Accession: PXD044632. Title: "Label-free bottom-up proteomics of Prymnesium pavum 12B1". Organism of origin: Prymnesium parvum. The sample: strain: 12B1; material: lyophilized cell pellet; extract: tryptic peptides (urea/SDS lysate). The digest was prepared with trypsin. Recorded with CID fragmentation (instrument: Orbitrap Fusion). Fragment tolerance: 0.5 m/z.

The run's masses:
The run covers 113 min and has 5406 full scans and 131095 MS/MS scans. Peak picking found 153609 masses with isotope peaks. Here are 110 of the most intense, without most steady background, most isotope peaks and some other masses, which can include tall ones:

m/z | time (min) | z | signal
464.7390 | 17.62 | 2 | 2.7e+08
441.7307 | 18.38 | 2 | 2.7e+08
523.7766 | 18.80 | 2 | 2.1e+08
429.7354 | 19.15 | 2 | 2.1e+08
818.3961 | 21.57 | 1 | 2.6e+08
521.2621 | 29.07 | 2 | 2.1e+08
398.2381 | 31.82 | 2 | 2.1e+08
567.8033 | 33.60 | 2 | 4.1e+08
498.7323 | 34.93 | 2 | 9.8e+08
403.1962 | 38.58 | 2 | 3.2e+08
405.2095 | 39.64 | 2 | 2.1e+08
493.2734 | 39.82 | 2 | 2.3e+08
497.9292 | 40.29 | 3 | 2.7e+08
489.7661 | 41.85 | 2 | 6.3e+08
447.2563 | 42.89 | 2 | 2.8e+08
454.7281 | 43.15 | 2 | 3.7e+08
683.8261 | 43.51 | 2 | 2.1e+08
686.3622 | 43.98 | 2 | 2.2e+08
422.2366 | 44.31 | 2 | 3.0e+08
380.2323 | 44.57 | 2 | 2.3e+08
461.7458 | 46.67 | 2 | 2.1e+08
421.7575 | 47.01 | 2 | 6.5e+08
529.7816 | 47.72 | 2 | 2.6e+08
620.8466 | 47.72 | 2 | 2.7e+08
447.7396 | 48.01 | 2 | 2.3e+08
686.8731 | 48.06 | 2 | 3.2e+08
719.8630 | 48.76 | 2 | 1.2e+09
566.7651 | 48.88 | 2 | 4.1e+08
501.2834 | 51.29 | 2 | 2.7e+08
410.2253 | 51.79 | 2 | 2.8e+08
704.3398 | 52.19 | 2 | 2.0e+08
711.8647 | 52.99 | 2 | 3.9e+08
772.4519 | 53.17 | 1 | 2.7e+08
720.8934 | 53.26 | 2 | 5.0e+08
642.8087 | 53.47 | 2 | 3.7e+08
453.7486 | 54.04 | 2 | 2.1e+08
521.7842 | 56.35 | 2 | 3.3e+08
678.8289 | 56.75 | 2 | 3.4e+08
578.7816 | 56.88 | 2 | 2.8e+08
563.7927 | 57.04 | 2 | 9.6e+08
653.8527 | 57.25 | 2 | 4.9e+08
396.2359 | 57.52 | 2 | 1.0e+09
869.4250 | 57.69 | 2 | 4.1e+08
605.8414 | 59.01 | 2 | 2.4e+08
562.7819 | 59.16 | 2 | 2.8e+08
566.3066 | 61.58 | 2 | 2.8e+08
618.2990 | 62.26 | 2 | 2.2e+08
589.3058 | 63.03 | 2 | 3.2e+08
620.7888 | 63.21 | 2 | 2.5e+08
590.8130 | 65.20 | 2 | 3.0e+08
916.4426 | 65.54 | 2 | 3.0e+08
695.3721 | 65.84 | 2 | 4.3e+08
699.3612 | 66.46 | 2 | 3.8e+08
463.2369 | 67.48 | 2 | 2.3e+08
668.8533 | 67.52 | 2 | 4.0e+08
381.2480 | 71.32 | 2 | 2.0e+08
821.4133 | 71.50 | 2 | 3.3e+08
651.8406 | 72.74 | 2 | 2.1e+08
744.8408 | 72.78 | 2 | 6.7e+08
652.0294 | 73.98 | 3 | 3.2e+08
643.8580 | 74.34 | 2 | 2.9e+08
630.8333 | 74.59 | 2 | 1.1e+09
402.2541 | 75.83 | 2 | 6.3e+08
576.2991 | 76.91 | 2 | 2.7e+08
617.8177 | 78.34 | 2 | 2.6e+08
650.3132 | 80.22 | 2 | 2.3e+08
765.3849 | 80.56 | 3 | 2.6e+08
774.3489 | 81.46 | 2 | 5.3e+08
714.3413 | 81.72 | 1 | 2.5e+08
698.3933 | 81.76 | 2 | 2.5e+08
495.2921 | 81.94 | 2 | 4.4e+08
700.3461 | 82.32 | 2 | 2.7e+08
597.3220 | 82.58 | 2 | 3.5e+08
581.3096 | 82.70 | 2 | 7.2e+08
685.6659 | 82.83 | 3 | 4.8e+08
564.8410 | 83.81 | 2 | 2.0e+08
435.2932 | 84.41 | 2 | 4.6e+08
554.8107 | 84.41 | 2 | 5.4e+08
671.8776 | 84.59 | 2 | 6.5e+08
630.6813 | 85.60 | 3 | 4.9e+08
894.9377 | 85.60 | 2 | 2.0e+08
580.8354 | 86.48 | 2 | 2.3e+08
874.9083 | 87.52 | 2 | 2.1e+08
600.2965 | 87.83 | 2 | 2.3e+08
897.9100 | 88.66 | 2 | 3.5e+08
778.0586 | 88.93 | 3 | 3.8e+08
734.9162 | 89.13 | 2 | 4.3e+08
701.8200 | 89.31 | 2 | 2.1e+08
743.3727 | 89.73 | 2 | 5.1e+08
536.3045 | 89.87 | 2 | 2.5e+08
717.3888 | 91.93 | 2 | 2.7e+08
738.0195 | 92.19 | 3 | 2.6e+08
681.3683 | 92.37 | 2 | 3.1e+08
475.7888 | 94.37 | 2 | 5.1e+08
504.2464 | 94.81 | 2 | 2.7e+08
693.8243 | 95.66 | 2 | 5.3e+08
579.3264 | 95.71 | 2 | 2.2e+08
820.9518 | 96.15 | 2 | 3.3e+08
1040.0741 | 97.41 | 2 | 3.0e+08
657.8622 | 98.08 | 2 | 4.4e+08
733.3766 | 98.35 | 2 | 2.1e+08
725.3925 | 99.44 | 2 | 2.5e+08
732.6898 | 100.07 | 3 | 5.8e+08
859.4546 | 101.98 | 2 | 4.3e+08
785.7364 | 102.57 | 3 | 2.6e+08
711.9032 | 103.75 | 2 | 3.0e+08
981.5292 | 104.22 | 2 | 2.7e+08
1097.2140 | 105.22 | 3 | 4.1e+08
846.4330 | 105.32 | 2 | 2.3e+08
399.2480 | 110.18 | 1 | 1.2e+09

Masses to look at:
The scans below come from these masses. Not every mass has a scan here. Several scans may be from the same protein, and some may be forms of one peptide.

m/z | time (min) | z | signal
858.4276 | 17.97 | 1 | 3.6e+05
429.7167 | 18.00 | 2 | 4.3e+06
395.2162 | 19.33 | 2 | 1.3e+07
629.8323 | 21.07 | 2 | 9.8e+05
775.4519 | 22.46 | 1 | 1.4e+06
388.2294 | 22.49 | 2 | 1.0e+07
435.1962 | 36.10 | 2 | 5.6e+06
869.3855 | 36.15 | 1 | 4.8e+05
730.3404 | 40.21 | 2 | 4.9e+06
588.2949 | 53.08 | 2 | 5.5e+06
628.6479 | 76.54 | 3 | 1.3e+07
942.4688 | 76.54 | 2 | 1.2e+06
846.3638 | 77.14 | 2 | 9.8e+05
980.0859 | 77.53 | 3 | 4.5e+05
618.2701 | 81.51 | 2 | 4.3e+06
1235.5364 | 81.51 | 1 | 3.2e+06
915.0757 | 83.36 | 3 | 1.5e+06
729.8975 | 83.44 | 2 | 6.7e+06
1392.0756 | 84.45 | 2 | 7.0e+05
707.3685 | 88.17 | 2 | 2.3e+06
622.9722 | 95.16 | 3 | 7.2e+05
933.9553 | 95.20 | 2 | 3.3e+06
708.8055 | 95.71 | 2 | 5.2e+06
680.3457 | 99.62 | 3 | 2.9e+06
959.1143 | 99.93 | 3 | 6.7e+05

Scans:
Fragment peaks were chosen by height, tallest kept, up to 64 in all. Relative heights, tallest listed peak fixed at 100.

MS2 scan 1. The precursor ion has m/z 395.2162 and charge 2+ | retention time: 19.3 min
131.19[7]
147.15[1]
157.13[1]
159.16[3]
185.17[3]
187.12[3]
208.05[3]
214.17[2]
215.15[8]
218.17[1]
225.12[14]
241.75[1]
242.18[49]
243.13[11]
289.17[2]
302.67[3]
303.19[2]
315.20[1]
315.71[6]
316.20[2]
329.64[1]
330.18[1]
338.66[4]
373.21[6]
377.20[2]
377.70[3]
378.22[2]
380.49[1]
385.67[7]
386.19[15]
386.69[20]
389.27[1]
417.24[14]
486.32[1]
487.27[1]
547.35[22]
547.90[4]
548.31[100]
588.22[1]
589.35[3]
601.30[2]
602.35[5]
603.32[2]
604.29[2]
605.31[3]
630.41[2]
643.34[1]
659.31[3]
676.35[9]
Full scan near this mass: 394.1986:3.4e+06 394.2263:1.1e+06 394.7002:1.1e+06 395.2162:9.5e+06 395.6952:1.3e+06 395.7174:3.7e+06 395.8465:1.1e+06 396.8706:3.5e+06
Shortlist: {"LQMGAAAK": "99%"}
Protein: Glycosyl transferase family 1 domain-containing protein (AB1Y20_005639, A0AB34J6M2)
Peaks accounted for: [(417.24, "y5"), (548.31, "y6 +M"), (676.35, "y7 +Q"), (338.66, "y7++"), (242.18, "b2 +LQ"), (373.21, "b3 +M"), (659.31, "y7-NH3"), (225.12, "b2-NH3"), (386.19, "p-H2O++")]

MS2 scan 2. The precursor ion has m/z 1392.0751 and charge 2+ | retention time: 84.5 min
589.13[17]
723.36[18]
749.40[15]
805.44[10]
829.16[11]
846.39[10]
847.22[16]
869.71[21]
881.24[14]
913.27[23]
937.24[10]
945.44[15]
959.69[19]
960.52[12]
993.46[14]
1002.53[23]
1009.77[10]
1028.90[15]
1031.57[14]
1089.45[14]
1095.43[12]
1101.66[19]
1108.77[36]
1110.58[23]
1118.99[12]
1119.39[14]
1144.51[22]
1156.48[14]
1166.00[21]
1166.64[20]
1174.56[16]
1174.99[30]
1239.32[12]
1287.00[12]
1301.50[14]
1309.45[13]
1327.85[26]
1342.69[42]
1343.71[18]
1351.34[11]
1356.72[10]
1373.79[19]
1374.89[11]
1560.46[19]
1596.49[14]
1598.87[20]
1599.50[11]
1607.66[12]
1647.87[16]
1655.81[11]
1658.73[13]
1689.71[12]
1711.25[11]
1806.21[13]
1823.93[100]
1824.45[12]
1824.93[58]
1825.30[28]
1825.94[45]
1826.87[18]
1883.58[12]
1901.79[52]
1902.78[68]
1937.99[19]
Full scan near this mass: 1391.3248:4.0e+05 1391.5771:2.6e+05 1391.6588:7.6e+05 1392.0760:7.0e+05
Shortlist: {"SSNVNSYEPDEGDEDAADQAVEAVDR as its M+1 isotope": "60%", "none of these": "40%"}
Protein: Uncharacterized protein (AB1Y20_009234, A0AB34K3T3), if the peptide is right
Peaks accounted for: [(1002.53, "y9"), (1144.51, "y11 +AA"), (1560.46, "y15"), (1689.71, "y16 +E"), (1901.79, "y18 +PD"), (881.24, "b8"), (589.13, "y5 or b6"), (1902.78, "y18 isotope")]

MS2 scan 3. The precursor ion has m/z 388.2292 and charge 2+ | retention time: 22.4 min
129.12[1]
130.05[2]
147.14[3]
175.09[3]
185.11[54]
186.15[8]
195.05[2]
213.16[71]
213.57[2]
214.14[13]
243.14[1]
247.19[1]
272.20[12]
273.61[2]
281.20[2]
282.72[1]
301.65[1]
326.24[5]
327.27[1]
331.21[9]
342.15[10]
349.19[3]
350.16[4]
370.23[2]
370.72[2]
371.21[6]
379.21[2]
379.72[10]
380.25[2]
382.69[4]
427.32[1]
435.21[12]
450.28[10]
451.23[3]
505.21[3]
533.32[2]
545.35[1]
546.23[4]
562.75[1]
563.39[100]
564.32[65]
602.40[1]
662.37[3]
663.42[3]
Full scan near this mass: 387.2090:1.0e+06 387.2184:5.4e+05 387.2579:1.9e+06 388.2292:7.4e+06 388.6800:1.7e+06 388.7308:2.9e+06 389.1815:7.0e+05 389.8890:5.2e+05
Shortlist: {"IVITSDK": "98%"}
Protein: Glycosyl transferase family 1 domain-containing protein (AB1Y20_005639, A0AB34J6M2)
Peaks accounted for: [(147.14, "y1 +K"), (349.19, "y3 +SD"), (450.28, "y4 +T"), (563.39, "y5 +I"), (662.37, "y6 +V"), (213.16, "b2 +IV"), (326.24, "b3 +I"), (427.32, "b4 +T"), (331.21, "y3-H2O"), (546.23, "y5-NH3"), (185.11, "a2"), (379.21, "p-H2O++"), (451.23, "y4 isotope")]

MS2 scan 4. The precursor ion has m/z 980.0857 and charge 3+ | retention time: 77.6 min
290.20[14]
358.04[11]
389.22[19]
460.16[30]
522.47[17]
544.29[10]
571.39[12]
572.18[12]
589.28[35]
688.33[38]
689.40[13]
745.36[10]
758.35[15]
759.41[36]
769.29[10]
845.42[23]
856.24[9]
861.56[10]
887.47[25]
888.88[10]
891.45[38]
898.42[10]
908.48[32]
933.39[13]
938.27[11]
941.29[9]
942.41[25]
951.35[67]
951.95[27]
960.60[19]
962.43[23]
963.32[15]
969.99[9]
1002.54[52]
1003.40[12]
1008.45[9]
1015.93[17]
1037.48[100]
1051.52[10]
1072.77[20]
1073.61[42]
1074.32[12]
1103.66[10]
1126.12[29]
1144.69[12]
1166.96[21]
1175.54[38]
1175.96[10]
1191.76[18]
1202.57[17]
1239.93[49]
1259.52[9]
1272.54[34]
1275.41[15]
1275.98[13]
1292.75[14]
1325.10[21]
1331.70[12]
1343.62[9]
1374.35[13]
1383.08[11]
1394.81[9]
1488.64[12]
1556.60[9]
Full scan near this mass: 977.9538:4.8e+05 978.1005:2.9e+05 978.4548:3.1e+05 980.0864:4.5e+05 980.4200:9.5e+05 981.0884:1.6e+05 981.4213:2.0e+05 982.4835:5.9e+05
Shortlist: {"RSSNVNSYEPDEGDEDAADQAVEAVDR": "99%"}
Protein: Uncharacterized protein (AB1Y20_009234, A0AB34K3T3)
Peaks accounted for: [(290.20, "y2 +DR"), (389.22, "y3 +V"), (460.16, "y4 +A"), (589.28, "y5 +E"), (688.33, "y6 +V"), (759.41, "y7 +A"), (887.47, "y8 +Q"), (1002.54, "y9 +D"), (1073.61, "y10 +A"), (1144.69, "y11 +A"), (1259.52, "y12 +D"), (845.42, "y16++"), (951.35, "y18++ +PD"), (1015.93, "y19++ +E"), (544.29, "b5"), (745.36, "b7 +NS"), (908.48, "b8 +Y"), (1037.48, "b9 +E"), (933.39, "b17++"), (1126.12, "b21++"), (1175.54, "b22++ +V"), (1239.93, "b23++ +E"), (1275.41, "b24++ +A"), (1325.10, "b25++ +V"), (571.39, "y5-H2O"), (942.41, "y18-H2O++"), (891.45, "b8-NH3"), (888.88, "b16-H2O++"), (1166.96, "b22-NH3++ or b22-H2O++"), (689.40, "y6 isotope"), (1003.40, "y9 isotope")]

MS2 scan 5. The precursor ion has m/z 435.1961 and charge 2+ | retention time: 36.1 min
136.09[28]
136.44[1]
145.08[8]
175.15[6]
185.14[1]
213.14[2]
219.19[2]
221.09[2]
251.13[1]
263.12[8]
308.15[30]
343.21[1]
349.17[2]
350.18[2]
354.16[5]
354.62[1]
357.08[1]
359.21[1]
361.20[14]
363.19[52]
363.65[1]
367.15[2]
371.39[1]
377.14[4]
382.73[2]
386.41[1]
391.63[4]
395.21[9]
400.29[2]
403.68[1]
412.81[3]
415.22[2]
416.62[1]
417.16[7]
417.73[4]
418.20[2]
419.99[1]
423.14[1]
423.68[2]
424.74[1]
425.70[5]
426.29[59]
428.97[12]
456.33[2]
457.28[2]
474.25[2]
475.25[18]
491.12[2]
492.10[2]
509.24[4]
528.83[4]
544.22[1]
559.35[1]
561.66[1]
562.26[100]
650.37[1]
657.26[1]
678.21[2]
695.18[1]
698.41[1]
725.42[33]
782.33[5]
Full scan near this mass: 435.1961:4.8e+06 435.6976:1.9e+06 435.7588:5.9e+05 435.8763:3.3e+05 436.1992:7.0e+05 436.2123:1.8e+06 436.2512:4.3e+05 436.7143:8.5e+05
Shortlist: {"SGYSNWR": "99%"}
Protein: Glycosyl transferase family 1 domain-containing protein (AB1Y20_005639, A0AB34J6M2)
Peaks accounted for: [(175.15, "y1 +R"), (361.20, "y2 +W"), (475.25, "y3 +N"), (562.26, "y4 +S"), (725.42, "y5 +Y"), (363.19, "y5++"), (782.33, "y6 +G"), (391.63, "y6++"), (145.08, "b2 +SG"), (308.15, "b3 +Y"), (395.21, "b4 +S"), (509.24, "b5 +N"), (354.16, "y5-H2O++"), (382.73, "y6-H2O++"), (377.14, "b4-H2O"), (678.21, "b6-NH3"), (426.29, "p-H2O++"), (136.09, "immonium Y")]

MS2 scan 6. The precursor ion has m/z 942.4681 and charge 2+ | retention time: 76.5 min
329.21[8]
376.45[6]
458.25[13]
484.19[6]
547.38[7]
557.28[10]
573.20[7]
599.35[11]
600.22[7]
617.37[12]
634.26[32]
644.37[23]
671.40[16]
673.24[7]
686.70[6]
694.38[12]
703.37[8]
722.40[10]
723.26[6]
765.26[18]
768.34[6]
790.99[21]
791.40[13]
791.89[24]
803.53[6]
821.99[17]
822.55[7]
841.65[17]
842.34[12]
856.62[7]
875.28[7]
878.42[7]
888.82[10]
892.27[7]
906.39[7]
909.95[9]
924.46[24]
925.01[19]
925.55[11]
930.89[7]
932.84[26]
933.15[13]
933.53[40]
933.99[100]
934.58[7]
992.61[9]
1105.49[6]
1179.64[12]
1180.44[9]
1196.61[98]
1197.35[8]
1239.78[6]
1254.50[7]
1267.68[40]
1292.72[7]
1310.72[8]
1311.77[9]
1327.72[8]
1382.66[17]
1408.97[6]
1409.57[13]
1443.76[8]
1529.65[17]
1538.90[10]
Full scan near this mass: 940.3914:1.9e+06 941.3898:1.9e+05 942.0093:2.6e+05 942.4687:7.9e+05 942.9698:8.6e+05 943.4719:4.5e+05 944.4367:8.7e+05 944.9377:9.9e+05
Shortlist: {"QLIFDAPYNQHVEGPR": "99%"}
Protein: Glycosyl transferase family 1 domain-containing protein (AB1Y20_005639, A0AB34J6M2)
Peaks accounted for: [(329.21, "y3 +GPR"), (458.25, "y4 +E"), (557.28, "y5 +V"), (694.38, "y6 +H"), (822.55, "y7 +Q"), (1196.61, "y10 +PYN"), (1267.68, "y11 +A"), (634.26, "y11++"), (1382.66, "y12 +D"), (1529.65, "y13 +F"), (821.99, "y14++ +I"), (878.42, "y15++ +L"), (617.37, "b5"), (1327.72, "b11"), (1179.64, "y10-NH3"), (484.19, "b4-H2O"), (599.35, "b5-H2O"), (671.40, "b6-NH3"), (768.34, "b7-NH3"), (1310.72, "b11-NH3"), (933.53, "p-H2O++"), (1180.44, "y10-NH3 isotope"), (1311.77, "b11-NH3 isotope")]

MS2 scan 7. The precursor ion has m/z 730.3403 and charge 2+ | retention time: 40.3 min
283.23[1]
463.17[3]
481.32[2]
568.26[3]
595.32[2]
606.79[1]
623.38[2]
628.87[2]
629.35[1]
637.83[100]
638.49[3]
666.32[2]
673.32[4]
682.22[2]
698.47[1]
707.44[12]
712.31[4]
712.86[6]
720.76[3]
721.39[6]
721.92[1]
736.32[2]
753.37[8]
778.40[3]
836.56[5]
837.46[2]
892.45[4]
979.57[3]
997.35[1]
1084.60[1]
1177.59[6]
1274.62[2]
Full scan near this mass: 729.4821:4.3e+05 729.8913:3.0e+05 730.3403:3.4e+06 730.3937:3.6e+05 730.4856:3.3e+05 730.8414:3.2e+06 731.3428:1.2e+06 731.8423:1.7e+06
Shortlist: {"GGAPPTSNAPFSNDK": "99%"}
Protein: Glycosyl transferase family 1 domain-containing protein (AB1Y20_005639, A0AB34J6M2)
Peaks accounted for: [(707.44, "y6"), (778.40, "y7 +A"), (892.45, "y8 +N"), (1177.59, "y11 +PTS"), (1274.62, "y12 +P"), (637.83, "y12++"), (673.32, "y13++ +A"), (481.32, "b6"), (568.26, "b7 +S"), (753.37, "b9 +NA"), (1084.60, "b12 +PFS"), (736.32, "b9-NH3"), (721.39, "p-H2O++")]

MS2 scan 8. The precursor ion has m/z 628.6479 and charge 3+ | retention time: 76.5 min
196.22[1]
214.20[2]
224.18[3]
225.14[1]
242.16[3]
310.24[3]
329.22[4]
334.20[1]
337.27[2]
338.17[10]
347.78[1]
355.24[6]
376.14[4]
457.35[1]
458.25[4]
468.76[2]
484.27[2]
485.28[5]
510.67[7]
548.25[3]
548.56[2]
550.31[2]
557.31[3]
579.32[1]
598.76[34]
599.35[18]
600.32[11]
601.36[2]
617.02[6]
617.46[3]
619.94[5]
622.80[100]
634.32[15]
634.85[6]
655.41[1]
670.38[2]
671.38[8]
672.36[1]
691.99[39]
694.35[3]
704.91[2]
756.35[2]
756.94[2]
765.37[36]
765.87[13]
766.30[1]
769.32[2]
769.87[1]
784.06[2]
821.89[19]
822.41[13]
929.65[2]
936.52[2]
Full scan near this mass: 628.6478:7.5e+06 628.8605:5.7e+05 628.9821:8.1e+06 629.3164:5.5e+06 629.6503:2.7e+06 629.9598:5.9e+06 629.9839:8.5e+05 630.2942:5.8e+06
Same neutral mass as scan 6, in a different charge state and at about the same time. Recurring here: scan 6's b5, y3, y4, y5, y6, y7, y11++ and y14++.
Shortlist: {"QLIFDAPYNQHVEGPR": "99%"}
Protein: Glycosyl transferase family 1 domain-containing protein (AB1Y20_005639, A0AB34J6M2)
Peaks accounted for: [(329.22, "y3 +GPR"), (458.25, "y4 +E"), (557.31, "y5 +V"), (694.35, "y6 +H"), (822.41, "y7 +Q"), (936.52, "y8 +N"), (550.31, "y9++ +Y"), (598.76, "y10++ +P"), (634.32, "y11++ +A"), (691.99, "y12++ +D"), (765.37, "y13++ +F"), (821.89, "y14++ +I"), (242.16, "b2 +QL"), (355.24, "b3 +I"), (617.46, "b5 +FD"), (224.18, "b2-H2O"), (337.27, "b3-H2O"), (338.17, "b3-NH3"), (485.28, "b4-NH3"), (670.38, "b6-H2O"), (671.38, "b6-NH3"), (622.80, "p-H2O+++"), (672.36, "b6-NH3 isotope")]

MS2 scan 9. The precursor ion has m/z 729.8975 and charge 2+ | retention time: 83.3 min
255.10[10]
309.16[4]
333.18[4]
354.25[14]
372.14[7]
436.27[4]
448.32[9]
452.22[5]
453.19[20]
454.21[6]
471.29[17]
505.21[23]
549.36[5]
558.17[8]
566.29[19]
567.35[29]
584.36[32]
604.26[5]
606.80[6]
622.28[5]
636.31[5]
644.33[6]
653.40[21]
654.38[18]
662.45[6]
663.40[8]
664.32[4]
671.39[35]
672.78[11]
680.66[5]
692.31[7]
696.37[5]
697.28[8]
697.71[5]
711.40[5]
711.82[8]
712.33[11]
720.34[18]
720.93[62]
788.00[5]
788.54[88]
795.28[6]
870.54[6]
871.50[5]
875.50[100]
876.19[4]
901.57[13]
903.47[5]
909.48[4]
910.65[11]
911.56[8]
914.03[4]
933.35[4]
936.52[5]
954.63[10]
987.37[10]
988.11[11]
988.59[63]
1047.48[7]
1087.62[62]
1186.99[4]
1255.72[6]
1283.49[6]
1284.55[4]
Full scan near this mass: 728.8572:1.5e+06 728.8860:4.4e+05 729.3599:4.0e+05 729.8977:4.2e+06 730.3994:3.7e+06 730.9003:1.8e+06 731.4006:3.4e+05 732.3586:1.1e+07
Shortlist: {"GNTVVLSPSVGPFGK": "99%"}
Protein: Glycosyl transferase family 1 domain-containing protein (AB1Y20_005639, A0AB34J6M2)
Peaks accounted for: [(448.32, "y4"), (505.21, "y5 +G"), (604.26, "y6 +V"), (788.54, "y8 +PS"), (875.50, "y9 +S"), (988.59, "y10 +L"), (1087.62, "y11 +V"), (372.14, "b4"), (471.29, "b5 +V"), (584.36, "b6 +L"), (671.39, "b7 +S"), (954.63, "b10 +PSV"), (1255.72, "b13 +GPF"), (333.18, "y3-H2O"), (255.10, "b3-H2O"), (354.25, "b4-H2O"), (453.19, "b5-H2O"), (566.29, "b6-H2O"), (567.35, "b6-NH3"), (653.40, "b7-H2O"), (936.52, "b10-H2O"), (720.93, "p-H2O++")]

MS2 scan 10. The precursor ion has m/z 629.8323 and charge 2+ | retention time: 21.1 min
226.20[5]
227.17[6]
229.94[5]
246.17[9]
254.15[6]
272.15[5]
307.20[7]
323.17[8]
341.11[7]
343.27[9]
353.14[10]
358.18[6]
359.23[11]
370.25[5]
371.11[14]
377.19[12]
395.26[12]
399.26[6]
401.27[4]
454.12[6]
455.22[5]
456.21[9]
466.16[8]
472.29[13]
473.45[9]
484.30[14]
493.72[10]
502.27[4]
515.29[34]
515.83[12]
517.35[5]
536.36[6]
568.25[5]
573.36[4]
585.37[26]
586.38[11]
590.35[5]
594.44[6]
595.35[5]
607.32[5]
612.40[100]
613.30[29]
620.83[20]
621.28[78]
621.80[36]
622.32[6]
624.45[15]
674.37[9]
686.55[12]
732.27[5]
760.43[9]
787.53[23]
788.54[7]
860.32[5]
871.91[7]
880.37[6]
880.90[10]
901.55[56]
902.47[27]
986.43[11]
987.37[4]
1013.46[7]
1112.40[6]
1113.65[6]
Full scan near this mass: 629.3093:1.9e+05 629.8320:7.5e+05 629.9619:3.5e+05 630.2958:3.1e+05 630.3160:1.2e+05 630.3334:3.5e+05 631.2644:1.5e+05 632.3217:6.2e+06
Shortlist: {"NDKNTTPEIVK": "99%"}
Protein: Glycosyl transferase family 1 domain-containing protein (AB1Y20_005639, A0AB34J6M2)
Peaks accounted for: [(246.17, "y2 +VK"), (359.23, "y3 +I"), (585.37, "y5 +PE"), (686.55, "y6 +T"), (787.53, "y7 +T"), (901.55, "y8 +N"), (515.29, "y9++ +K"), (358.18, "b3 +NDK"), (472.29, "b4 +N"), (573.36, "b5 +T"), (674.37, "b6 +T"), (1013.46, "b9 +PEI"), (341.11, "b3-NH3"), (621.28, "p-H2O++"), (621.80, "p-NH3++"), (586.38, "y5 isotope"), (788.54, "y7 isotope"), (902.47, "y8 isotope")]

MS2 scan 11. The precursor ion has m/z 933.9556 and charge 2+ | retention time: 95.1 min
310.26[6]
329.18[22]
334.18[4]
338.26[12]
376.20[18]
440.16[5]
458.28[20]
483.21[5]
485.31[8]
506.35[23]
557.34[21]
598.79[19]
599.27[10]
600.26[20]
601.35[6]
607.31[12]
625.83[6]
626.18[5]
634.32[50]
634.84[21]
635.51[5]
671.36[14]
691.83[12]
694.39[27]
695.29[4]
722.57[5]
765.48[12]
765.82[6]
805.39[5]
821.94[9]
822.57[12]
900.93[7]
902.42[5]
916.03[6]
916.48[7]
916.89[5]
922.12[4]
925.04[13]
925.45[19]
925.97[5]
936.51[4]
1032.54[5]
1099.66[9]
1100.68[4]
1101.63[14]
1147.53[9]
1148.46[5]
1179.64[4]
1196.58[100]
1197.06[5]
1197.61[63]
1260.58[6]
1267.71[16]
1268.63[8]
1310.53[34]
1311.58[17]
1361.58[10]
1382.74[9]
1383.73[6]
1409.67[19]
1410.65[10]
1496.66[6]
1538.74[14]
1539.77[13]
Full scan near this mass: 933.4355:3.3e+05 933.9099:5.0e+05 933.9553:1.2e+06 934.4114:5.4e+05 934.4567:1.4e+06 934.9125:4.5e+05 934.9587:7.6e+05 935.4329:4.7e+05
Relative to scan 6, the neutral mass is about 17.03 Da lighter. Recurring here: scan 6's y5, y6, y7, y10, y11, y11++, y12 and y14++. Moved by the same mass: that scan's b5 to 600.26, b11 to 1310.53.
Shortlist: {"(pyro)-QLIFDAPYNQHVEGPR": "99%"}
Protein: Glycosyl transferase family 1 domain-containing protein (AB1Y20_005639, A0AB34J6M2)
Peaks accounted for: [(329.18, "y3 +GPR"), (458.28, "y4 +E"), (557.34, "y5 +V"), (694.39, "y6 +H"), (822.57, "y7 +Q"), (936.51, "y8 +N"), (1099.66, "y9 +Y"), (1196.58, "y10 +P"), (598.79, "y10++"), (1267.71, "y11 +A"), (634.32, "y11++"), (1382.74, "y12 +D"), (691.83, "y12++"), (765.48, "y13++ +F"), (821.94, "y14++ +I"), (338.26, "b3 +(pyro)-QLI"), (485.31, "b4 +F"), (600.26, "b5 +D"), (671.36, "b6 +A"), (1310.53, "b11"), (1409.67, "b12 +V"), (1538.74, "b13 +E"), (440.16, "y4-H2O"), (805.39, "y7-NH3"), (1179.64, "y10-NH3"), (310.26, "a3"), (925.04, "p-H2O++"), (601.35, "b5 isotope"), (695.29, "y6 isotope"), (1100.68, "y9 isotope"), (1268.63, "y11 isotope"), (1311.58, "b11 isotope"), (1383.73, "y12 isotope"), (1410.65, "b12 isotope"), (1539.77, "b13 isotope")]

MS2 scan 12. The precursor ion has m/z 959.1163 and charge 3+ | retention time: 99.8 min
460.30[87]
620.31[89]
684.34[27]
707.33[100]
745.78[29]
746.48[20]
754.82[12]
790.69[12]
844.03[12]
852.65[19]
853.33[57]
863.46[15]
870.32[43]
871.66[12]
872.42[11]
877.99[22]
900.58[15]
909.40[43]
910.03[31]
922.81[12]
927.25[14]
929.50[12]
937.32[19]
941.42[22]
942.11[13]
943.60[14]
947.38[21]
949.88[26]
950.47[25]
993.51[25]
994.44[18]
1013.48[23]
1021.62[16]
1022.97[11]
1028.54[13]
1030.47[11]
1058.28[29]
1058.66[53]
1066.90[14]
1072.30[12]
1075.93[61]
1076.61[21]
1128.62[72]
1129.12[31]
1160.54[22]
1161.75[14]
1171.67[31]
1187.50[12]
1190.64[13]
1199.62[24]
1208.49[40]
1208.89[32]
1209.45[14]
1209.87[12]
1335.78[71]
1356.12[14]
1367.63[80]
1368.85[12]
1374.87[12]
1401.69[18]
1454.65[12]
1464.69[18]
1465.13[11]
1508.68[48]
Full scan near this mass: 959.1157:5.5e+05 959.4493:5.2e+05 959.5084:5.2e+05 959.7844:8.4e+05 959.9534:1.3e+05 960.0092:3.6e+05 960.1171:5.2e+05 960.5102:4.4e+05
Shortlist: {"MVAQGYHILFC(cam)TSPVLTSYSC(cam)PSEK": "90%"}
Protein: Glycosyl transferase family 1 domain-containing protein (AB1Y20_005639, A0AB34J6M2)
Peaks accounted for: [(460.30, "y4"), (620.31, "y5 +C(cam)"), (707.33, "y6 +S"), (870.32, "y7 +Y"), (1171.67, "y10 +LTS"), (1367.63, "y12 +PV"), (684.34, "y12++"), (1454.65, "y13 +S"), (1013.48, "b9"), (1160.54, "b10 +F"), (1508.68, "b13 +C(cam)TS"), (754.82, "b13++"), (909.40, "b16++ +PVL"), (1128.62, "b20++"), (1208.49, "b21++ +C(cam)"), (844.03, "b15-H2O++"), (1199.62, "b21-H2O++"), (1356.12, "b24-H2O++"), (853.33, "b15++ or y7-NH3"), (900.58, "b16-H2O++ or b8")]

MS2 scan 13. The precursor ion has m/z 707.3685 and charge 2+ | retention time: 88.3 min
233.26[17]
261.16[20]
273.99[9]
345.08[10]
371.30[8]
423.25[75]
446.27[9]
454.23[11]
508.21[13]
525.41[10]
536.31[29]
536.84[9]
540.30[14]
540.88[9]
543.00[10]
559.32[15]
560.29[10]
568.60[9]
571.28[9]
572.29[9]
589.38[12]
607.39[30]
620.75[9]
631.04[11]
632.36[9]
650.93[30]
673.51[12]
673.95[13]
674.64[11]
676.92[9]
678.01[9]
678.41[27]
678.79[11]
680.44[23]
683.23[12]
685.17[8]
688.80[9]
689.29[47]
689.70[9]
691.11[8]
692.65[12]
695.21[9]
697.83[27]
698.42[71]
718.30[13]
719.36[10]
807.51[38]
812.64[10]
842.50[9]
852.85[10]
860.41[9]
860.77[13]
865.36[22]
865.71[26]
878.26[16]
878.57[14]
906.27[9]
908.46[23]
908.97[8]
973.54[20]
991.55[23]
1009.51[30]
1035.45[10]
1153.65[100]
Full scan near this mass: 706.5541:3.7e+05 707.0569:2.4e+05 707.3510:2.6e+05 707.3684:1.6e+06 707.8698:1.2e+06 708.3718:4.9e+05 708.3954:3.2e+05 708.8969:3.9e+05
Shortlist: {"IFGSTTEAAIFTR": "99%"}
Protein: Uncharacterized protein (AB1Y20_009234, A0AB34K3T3)
Peaks accounted for: [(423.25, "y3 +FTR"), (536.31, "y4 +I"), (607.39, "y5 +A"), (678.41, "y6 +A"), (807.51, "y7 +E"), (908.46, "y8 +T"), (1009.51, "y9 +T"), (1153.65, "y11 +GS"), (650.93, "y12++ +F"), (261.16, "b2 +IF"), (878.57, "b9"), (991.55, "b10 +I"), (718.30, "b7-H2O"), (860.41, "b9-H2O"), (973.54, "b10-H2O"), (233.26, "a2"), (589.38, "y5-H2O or b6-H2O"), (698.42, "p-H2O++")]

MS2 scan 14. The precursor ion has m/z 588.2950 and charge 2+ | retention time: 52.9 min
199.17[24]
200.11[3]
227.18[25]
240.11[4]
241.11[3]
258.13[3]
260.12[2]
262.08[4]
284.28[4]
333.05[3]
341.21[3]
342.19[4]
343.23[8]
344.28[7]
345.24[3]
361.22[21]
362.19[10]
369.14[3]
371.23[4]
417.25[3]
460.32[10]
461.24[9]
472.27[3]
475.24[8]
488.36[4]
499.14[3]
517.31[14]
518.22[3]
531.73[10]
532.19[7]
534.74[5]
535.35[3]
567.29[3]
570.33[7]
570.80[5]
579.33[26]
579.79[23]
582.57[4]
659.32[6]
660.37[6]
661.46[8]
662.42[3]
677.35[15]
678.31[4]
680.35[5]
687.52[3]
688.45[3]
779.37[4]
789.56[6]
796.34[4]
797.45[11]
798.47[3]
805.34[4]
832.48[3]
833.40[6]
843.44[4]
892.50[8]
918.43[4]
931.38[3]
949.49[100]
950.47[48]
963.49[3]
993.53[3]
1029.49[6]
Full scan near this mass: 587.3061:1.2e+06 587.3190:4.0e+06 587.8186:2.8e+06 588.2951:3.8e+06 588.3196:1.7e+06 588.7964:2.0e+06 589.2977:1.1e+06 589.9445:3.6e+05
Shortlist: {"IIGSQC(cam)PSWK": "99%"}
Protein: Glycosyl transferase family 1 domain-containing protein (AB1Y20_005639, A0AB34J6M2)
Peaks accounted for: [(517.31, "y4"), (677.35, "y5 +C(cam)"), (805.34, "y6 +Q"), (892.50, "y7 +S"), (949.49, "y8 +G"), (475.24, "y8++"), (531.73, "y9++ +I"), (227.18, "b2 +II"), (284.28, "b3 +G"), (371.23, "b4 +S"), (843.44, "b8"), (1029.49, "b9 +W"), (931.38, "y8-H2O"), (199.17, "a2"), (343.23, "a4"), (579.33, "p-H2O++"), (518.22, "y4 isotope"), (678.31, "y5 isotope"), (950.47, "y8 isotope")]

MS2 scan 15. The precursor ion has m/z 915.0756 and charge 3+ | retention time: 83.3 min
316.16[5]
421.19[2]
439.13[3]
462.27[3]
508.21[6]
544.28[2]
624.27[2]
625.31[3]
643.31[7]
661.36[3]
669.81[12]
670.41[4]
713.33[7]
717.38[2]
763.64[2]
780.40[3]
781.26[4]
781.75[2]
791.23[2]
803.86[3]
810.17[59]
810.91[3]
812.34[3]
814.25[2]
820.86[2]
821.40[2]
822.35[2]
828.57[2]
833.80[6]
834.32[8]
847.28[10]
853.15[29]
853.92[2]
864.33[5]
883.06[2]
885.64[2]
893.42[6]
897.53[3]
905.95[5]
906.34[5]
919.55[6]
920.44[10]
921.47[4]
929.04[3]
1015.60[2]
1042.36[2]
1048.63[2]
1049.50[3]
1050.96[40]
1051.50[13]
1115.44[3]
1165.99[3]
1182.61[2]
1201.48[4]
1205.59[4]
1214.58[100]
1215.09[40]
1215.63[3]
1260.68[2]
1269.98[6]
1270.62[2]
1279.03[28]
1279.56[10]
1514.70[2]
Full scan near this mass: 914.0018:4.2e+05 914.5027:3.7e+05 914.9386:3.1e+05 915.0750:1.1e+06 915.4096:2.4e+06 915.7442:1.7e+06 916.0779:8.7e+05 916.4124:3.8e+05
Shortlist: {"SVEPTEPFESSQSPPEPAWGYEHR": "99%"}
Protein: Uncharacterized protein (AB1Y20_009234, A0AB34K3T3)
Peaks accounted for: [(661.36, "y5"), (847.28, "y6 +W"), (1015.60, "y8 +PA"), (508.21, "y8++"), (669.81, "y11++ +PPE"), (713.33, "y12++ +S"), (820.86, "y14++ +SQ"), (864.33, "y15++ +S"), (929.04, "y16++ +E"), (1050.96, "y18++ +PF"), (1115.44, "y19++ +E"), (1165.99, "y20++ +T"), (1214.58, "y21++ +P"), (810.17, "y21+++"), (1279.03, "y22++ +E"), (853.15, "y22+++"), (316.16, "b3 +SVE"), (625.31, "b6-H2O")]

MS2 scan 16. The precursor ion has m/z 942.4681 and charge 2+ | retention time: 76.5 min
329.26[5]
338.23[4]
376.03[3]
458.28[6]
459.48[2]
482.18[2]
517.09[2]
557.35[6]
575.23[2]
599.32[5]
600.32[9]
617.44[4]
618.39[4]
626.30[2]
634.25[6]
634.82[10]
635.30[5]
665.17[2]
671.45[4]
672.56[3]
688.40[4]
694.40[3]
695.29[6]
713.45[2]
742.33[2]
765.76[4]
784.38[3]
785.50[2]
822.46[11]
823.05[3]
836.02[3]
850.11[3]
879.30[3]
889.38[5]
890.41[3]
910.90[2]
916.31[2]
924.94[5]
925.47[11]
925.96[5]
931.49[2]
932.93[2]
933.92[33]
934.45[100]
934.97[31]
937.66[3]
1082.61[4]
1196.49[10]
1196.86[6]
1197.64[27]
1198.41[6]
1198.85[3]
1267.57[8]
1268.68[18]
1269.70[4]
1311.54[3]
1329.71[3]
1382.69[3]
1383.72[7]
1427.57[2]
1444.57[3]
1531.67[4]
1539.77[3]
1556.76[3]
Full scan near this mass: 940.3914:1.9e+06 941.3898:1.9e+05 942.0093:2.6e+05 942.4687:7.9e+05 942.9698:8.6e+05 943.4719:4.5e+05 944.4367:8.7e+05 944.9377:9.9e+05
The same precursor as scan 6 and at about the same time. Recurring here: scan 6's y3, y4, y5, y6, y7, y10, y11 and y12.
Shortlist: {"QLIFDAPYNQHVEGPR": "99%"}
Protein: Glycosyl transferase family 1 domain-containing protein (AB1Y20_005639, A0AB34J6M2)
Peaks accounted for: [(329.26, "y3 +GPR"), (458.28, "y4 +E"), (557.35, "y5 +V"), (694.40, "y6 +H"), (822.46, "y7 +Q"), (1196.49, "y10 +PYN"), (1267.57, "y11 +A"), (1382.69, "y12 +D"), (617.44, "b5"), (688.40, "b6 +A"), (785.50, "b7 +P"), (1082.61, "y9-NH3"), (338.23, "b3-NH3"), (599.32, "b5-H2O"), (600.32, "b5-NH3"), (671.45, "b6-NH3"), (931.49, "b8-NH3"), (933.92, "p-H2O++"), (934.45, "p-NH3++"), (459.48, "y4 isotope")]

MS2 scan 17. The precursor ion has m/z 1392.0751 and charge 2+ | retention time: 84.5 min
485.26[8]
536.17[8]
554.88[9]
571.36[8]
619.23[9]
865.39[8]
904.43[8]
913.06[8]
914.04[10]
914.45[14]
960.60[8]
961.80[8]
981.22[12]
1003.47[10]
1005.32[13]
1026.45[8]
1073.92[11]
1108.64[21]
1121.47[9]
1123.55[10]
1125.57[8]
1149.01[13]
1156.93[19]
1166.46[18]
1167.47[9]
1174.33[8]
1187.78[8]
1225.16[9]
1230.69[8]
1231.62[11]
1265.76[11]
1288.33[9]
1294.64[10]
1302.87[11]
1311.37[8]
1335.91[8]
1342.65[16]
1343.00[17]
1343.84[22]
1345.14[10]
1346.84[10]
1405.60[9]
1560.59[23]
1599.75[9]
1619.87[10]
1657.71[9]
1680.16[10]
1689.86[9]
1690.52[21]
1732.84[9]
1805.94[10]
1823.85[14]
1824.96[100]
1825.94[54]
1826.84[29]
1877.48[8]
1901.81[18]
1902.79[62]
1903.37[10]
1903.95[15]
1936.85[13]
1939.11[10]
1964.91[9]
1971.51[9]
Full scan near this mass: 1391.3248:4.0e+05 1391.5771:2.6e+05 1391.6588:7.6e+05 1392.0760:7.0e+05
Shortlist: {"SSNVNSYEPDEGDEDAADQAVEAVDR as its M+1 isotope": "60%", "none of these": "40%"}
Protein: Uncharacterized protein (AB1Y20_009234, A0AB34K3T3), if the peptide is right
Peaks accounted for: [(1560.59, "y15"), (1689.86, "y16 +E"), (1901.81, "y18 +PD"), (485.26, "b5-NH3"), (960.60, "b9-H2O"), (1877.48, "b18-H2O"), (571.36, "b6-H2O or y5-H2O")]

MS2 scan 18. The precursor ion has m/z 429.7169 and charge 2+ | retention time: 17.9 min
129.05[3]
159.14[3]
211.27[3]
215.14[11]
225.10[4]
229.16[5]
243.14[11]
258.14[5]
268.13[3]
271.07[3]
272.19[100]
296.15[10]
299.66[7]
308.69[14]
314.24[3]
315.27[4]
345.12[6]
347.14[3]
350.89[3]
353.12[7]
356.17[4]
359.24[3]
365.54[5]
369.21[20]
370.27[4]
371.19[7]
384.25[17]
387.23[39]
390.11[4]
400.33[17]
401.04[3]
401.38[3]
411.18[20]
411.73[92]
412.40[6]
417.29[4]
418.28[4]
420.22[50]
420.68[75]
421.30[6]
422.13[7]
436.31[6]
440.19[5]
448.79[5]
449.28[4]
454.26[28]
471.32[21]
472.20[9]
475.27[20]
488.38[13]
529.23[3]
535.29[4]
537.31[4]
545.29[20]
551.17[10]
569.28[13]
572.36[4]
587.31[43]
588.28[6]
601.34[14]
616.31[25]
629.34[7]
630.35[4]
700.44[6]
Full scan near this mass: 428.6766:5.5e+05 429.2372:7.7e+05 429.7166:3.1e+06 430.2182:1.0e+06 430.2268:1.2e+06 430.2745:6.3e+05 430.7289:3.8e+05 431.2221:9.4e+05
Shortlist: {"EIAGTDPR": "99%"}
Protein: Glycosyl transferase family 1 domain-containing protein (AB1Y20_005639, A0AB34J6M2)
Peaks accounted for: [(272.19, "y2 +PR"), (387.23, "y3 +D"), (488.38, "y4 +T"), (545.29, "y5 +G"), (616.31, "y6 +A"), (308.69, "y6++"), (243.14, "b2 +EI"), (314.24, "b3 +A"), (371.19, "b4 +G"), (587.31, "b6 +TD"), (369.21, "y3-H2O"), (471.32, "y4-NH3"), (225.10, "b2-H2O"), (296.15, "b3-H2O"), (353.12, "b4-H2O"), (454.26, "b5-H2O"), (569.28, "b6-H2O"), (215.14, "a2"), (420.68, "p-H2O++"), (588.28, "b6 isotope")]

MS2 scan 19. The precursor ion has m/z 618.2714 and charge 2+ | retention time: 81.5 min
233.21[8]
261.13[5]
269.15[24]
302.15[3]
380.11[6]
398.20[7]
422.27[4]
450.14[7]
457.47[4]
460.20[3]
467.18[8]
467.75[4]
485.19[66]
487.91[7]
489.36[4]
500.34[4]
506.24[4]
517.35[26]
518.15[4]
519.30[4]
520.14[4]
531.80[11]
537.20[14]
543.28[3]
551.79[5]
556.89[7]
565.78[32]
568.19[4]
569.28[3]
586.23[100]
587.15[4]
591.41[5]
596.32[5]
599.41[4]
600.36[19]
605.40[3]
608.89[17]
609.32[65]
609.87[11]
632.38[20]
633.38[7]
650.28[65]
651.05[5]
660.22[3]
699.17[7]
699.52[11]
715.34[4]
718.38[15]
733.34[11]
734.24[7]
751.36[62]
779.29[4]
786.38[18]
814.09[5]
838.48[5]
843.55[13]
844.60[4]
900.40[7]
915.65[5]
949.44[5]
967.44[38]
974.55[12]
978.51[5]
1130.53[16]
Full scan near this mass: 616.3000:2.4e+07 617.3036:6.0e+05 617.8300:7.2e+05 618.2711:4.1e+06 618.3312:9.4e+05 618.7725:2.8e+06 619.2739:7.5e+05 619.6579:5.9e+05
Shortlist: {"STFNSLTSEYS": "99%"}
Protein: Glycosyl transferase family 1 domain-containing protein (AB1Y20_005639, A0AB34J6M2)
Peaks accounted for: [(269.15, "y2 +YS"), (398.20, "y3 +E"), (485.19, "y4 +S"), (586.23, "y5 +T"), (699.52, "y6 +L"), (786.38, "y7 +S"), (900.40, "y8 +N"), (450.14, "b4"), (537.20, "b5 +S"), (650.28, "b6 +L"), (751.36, "b7 +T"), (838.48, "b8 +S"), (967.44, "b9 +E"), (1130.53, "b10 +Y"), (380.11, "y3-H2O"), (467.18, "y4-H2O"), (568.19, "y5-H2O"), (519.30, "b5-H2O"), (632.38, "b6-H2O"), (733.34, "b7-H2O"), (949.44, "b9-H2O"), (422.27, "a4"), (609.32, "p-H2O++"), (587.15, "y5 isotope")]

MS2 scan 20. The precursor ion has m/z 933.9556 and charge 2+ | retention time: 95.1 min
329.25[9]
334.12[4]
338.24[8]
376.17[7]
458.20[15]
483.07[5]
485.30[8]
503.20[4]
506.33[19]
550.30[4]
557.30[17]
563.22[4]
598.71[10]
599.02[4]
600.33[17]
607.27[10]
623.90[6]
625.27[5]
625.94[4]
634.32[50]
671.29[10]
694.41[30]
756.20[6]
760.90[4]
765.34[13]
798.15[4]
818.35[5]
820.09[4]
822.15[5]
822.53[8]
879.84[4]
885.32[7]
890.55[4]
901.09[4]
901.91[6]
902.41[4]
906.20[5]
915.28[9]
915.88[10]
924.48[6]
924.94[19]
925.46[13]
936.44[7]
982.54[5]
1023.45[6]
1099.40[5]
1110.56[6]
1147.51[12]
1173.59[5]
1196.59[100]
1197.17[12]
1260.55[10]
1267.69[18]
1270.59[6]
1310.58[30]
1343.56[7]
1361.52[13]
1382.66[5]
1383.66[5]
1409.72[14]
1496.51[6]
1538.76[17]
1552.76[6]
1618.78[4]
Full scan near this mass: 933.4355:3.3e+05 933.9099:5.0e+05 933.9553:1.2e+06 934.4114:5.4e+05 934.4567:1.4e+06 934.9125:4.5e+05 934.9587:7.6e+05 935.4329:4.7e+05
The same precursor as scan 11 and at about the same time. Recurring here: scan 11's y8, y10, y10++, y11, y11++, y12, y13++ and y14++.
Shortlist: {"(pyro)-QLIFDAPYNQHVEGPR": "99%"}
Protein: Glycosyl transferase family 1 domain-containing protein (AB1Y20_005639, A0AB34J6M2)
Peaks accounted for: [(329.25, "y3 +GPR"), (458.20, "y4 +E"), (557.30, "y5 +V"), (694.41, "y6 +H"), (822.53, "y7 +Q"), (936.44, "y8 +N"), (550.30, "y9++ +Y"), (1196.59, "y10 +P"), (598.71, "y10++"), (1267.69, "y11 +A"), (634.32, "y11++"), (1382.66, "y12 +D"), (765.34, "y13++ +F"), (822.15, "y14++ +I"), (338.24, "b3 +(pyro)-QLI"), (485.30, "b4 +F"), (600.33, "b5 +D"), (671.29, "b6 +A"), (1173.59, "b10"), (1310.58, "b11 +H"), (1409.72, "b12 +V"), (1538.76, "b13 +E"), (924.94, "p-H2O++"), (1383.66, "y12 isotope")]

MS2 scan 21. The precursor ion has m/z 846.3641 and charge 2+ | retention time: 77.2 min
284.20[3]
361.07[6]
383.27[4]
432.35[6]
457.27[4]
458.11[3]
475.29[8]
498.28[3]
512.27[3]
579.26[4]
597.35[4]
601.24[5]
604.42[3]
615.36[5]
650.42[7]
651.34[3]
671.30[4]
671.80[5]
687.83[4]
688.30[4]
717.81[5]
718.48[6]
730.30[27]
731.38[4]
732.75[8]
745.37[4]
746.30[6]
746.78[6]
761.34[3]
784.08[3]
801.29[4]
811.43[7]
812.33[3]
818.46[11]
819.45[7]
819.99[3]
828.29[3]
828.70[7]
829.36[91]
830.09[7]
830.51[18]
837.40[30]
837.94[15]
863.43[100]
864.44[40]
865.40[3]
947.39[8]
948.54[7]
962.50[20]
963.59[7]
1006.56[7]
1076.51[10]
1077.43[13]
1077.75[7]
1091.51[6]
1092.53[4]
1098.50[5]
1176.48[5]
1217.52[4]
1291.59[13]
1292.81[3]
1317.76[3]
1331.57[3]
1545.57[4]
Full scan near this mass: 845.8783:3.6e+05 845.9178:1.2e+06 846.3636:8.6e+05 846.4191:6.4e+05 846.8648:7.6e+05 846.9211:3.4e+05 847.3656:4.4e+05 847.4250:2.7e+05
Shortlist: {"SDDPDAEVPQYNWR": "99%"}
Protein: Ribosome biogenesis protein NOP53 (AB1Y20_006066, A0AB34J1I6)
Peaks accounted for: [(475.29, "y3 +NWR"), (863.43, "y6 +PQY"), (962.50, "y7 +V"), (1091.51, "y8 +E"), (687.83, "y11++ +PDA"), (745.37, "y12++ +D"), (601.24, "b6"), (730.30, "b7 +E"), (829.36, "b8 +V"), (1217.52, "b11 +PQY"), (1331.57, "b12 +N"), (457.27, "y3-H2O"), (512.27, "b5-H2O"), (811.43, "b8-H2O"), (837.40, "p-H2O++"), (731.38, "b7 isotope"), (812.33, "b8-H2O isotope"), (864.44, "y6 isotope"), (963.59, "y7 isotope"), (1092.53, "y8 isotope")]

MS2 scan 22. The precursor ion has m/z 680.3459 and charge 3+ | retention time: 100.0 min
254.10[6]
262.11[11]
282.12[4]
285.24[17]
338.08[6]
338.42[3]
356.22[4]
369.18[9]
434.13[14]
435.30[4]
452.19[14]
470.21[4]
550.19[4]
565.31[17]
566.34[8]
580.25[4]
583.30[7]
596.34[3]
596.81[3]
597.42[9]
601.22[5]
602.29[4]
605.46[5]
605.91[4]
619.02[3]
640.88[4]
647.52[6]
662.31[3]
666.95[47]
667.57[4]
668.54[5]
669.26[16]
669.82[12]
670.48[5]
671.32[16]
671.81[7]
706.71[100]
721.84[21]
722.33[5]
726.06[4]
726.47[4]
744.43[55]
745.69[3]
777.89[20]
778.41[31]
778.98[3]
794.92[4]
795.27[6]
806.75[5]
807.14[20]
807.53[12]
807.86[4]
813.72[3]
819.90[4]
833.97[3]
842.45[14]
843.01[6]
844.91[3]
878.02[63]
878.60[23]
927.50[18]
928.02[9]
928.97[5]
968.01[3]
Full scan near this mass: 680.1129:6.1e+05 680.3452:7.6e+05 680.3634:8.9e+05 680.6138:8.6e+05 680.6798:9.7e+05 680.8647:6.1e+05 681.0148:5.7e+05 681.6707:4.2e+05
Shortlist: {"NAVAQLPDFSHVLPPDYR": "90%"}
Protein: Glycosyl transferase family 1 domain-containing protein (AB1Y20_005639, A0AB34J6M2)
Peaks accounted for: [(550.19, "y4"), (721.84, "y12++"), (778.41, "y13++ +L"), (878.02, "y15++ +AQ"), (927.50, "y16++ +V"), (285.24, "b3 +NAV"), (356.22, "b4 +A"), (597.42, "b6 +QL")]

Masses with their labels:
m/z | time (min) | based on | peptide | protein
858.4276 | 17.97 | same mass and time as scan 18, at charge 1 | EIAGTDPR | Glycosyl transferase family 1 domain-containing protein (A0AB34J6M2)
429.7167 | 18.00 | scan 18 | EIAGTDPR | Glycosyl transferase family 1 domain-containing protein (A0AB34J6M2)
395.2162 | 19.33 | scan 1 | LQMGAAAK | Glycosyl transferase family 1 domain-containing protein (A0AB34J6M2)
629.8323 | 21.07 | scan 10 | NDKNTTPEIVK | Glycosyl transferase family 1 domain-containing protein (A0AB34J6M2)
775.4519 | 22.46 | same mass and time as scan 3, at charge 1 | IVITSDK | Glycosyl transferase family 1 domain-containing protein (A0AB34J6M2)
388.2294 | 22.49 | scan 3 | IVITSDK | Glycosyl transferase family 1 domain-containing protein (A0AB34J6M2)
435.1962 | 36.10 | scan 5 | SGYSNWR | Glycosyl transferase family 1 domain-containing protein (A0AB34J6M2)
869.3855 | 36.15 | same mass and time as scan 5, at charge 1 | SGYSNWR | Glycosyl transferase family 1 domain-containing protein (A0AB34J6M2)
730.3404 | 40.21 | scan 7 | GGAPPTSNAPFSNDK | Glycosyl transferase family 1 domain-containing protein (A0AB34J6M2)
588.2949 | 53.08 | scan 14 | IIGSQC(cam)PSWK | Glycosyl transferase family 1 domain-containing protein (A0AB34J6M2)
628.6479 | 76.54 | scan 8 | QLIFDAPYNQHVEGPR | Glycosyl transferase family 1 domain-containing protein (A0AB34J6M2)
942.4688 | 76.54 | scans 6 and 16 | QLIFDAPYNQHVEGPR | Glycosyl transferase family 1 domain-containing protein (A0AB34J6M2)
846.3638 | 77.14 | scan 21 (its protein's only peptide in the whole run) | SDDPDAEVPQYNWR | Ribosome biogenesis protein NOP53 (A0AB34J1I6) (rests on one peptide)
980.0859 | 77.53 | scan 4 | RSSNVNSYEPDEGDEDAADQAVEAVDR | Uncharacterized protein (A0AB34K3T3)
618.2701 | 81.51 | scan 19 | STFNSLTSEYS | Glycosyl transferase family 1 domain-containing protein (A0AB34J6M2)
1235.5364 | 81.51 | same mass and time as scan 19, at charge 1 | STFNSLTSEYS | Glycosyl transferase family 1 domain-containing protein (A0AB34J6M2)
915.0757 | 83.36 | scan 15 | SVEPTEPFESSQSPPEPAWGYEHR | Uncharacterized protein (A0AB34K3T3)
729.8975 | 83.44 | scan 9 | GNTVVLSPSVGPFGK | Glycosyl transferase family 1 domain-containing protein (A0AB34J6M2)
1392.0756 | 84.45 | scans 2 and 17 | SSNVNSYEPDEGDEDAADQAVEAVDR as its M+1 isotope (uncertain) | Uncharacterized protein (A0AB34K3T3), if the peptide is right
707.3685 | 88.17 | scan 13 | IFGSTTEAAIFTR | Uncharacterized protein (A0AB34K3T3)
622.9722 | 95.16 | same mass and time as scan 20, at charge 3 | (pyro)-QLIFDAPYNQHVEGPR | Glycosyl transferase family 1 domain-containing protein (A0AB34J6M2)
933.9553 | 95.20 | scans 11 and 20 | (pyro)-QLIFDAPYNQHVEGPR | Glycosyl transferase family 1 domain-containing protein (A0AB34J6M2)
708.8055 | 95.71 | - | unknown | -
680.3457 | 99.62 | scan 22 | NAVAQLPDFSHVLPPDYR | Glycosyl transferase family 1 domain-containing protein (A0AB34J6M2)
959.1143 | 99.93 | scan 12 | MVAQGYHILFC(cam)TSPVLTSYSC(cam)PSEK | Glycosyl transferase family 1 domain-containing protein (A0AB34J6M2)

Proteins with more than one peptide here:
- Scans 1, 3, 5, 6, 7, 8, 9, 10, 11, 12, 14, 16, 18, 19, 20 and 22: 12 peptides of Glycosyl transferase family 1 domain-containing protein (AB1Y20_005639, A0AB34J6M2). These scans cover residues 38-52, 91-105, 174-184, 289-296, 387-394, 492-516, 532-538, 553-578, 614-631, 679-685 and 694-704 of its 704 residues.
- Scans 4, 13 and 15: 3 peptides of Uncharacterized protein (AB1Y20_009234, A0AB34K3T3). These scans cover residues 107-133, 148-171 and 205-217 of its 251 residues. Scans 2 and 17 may belong here too.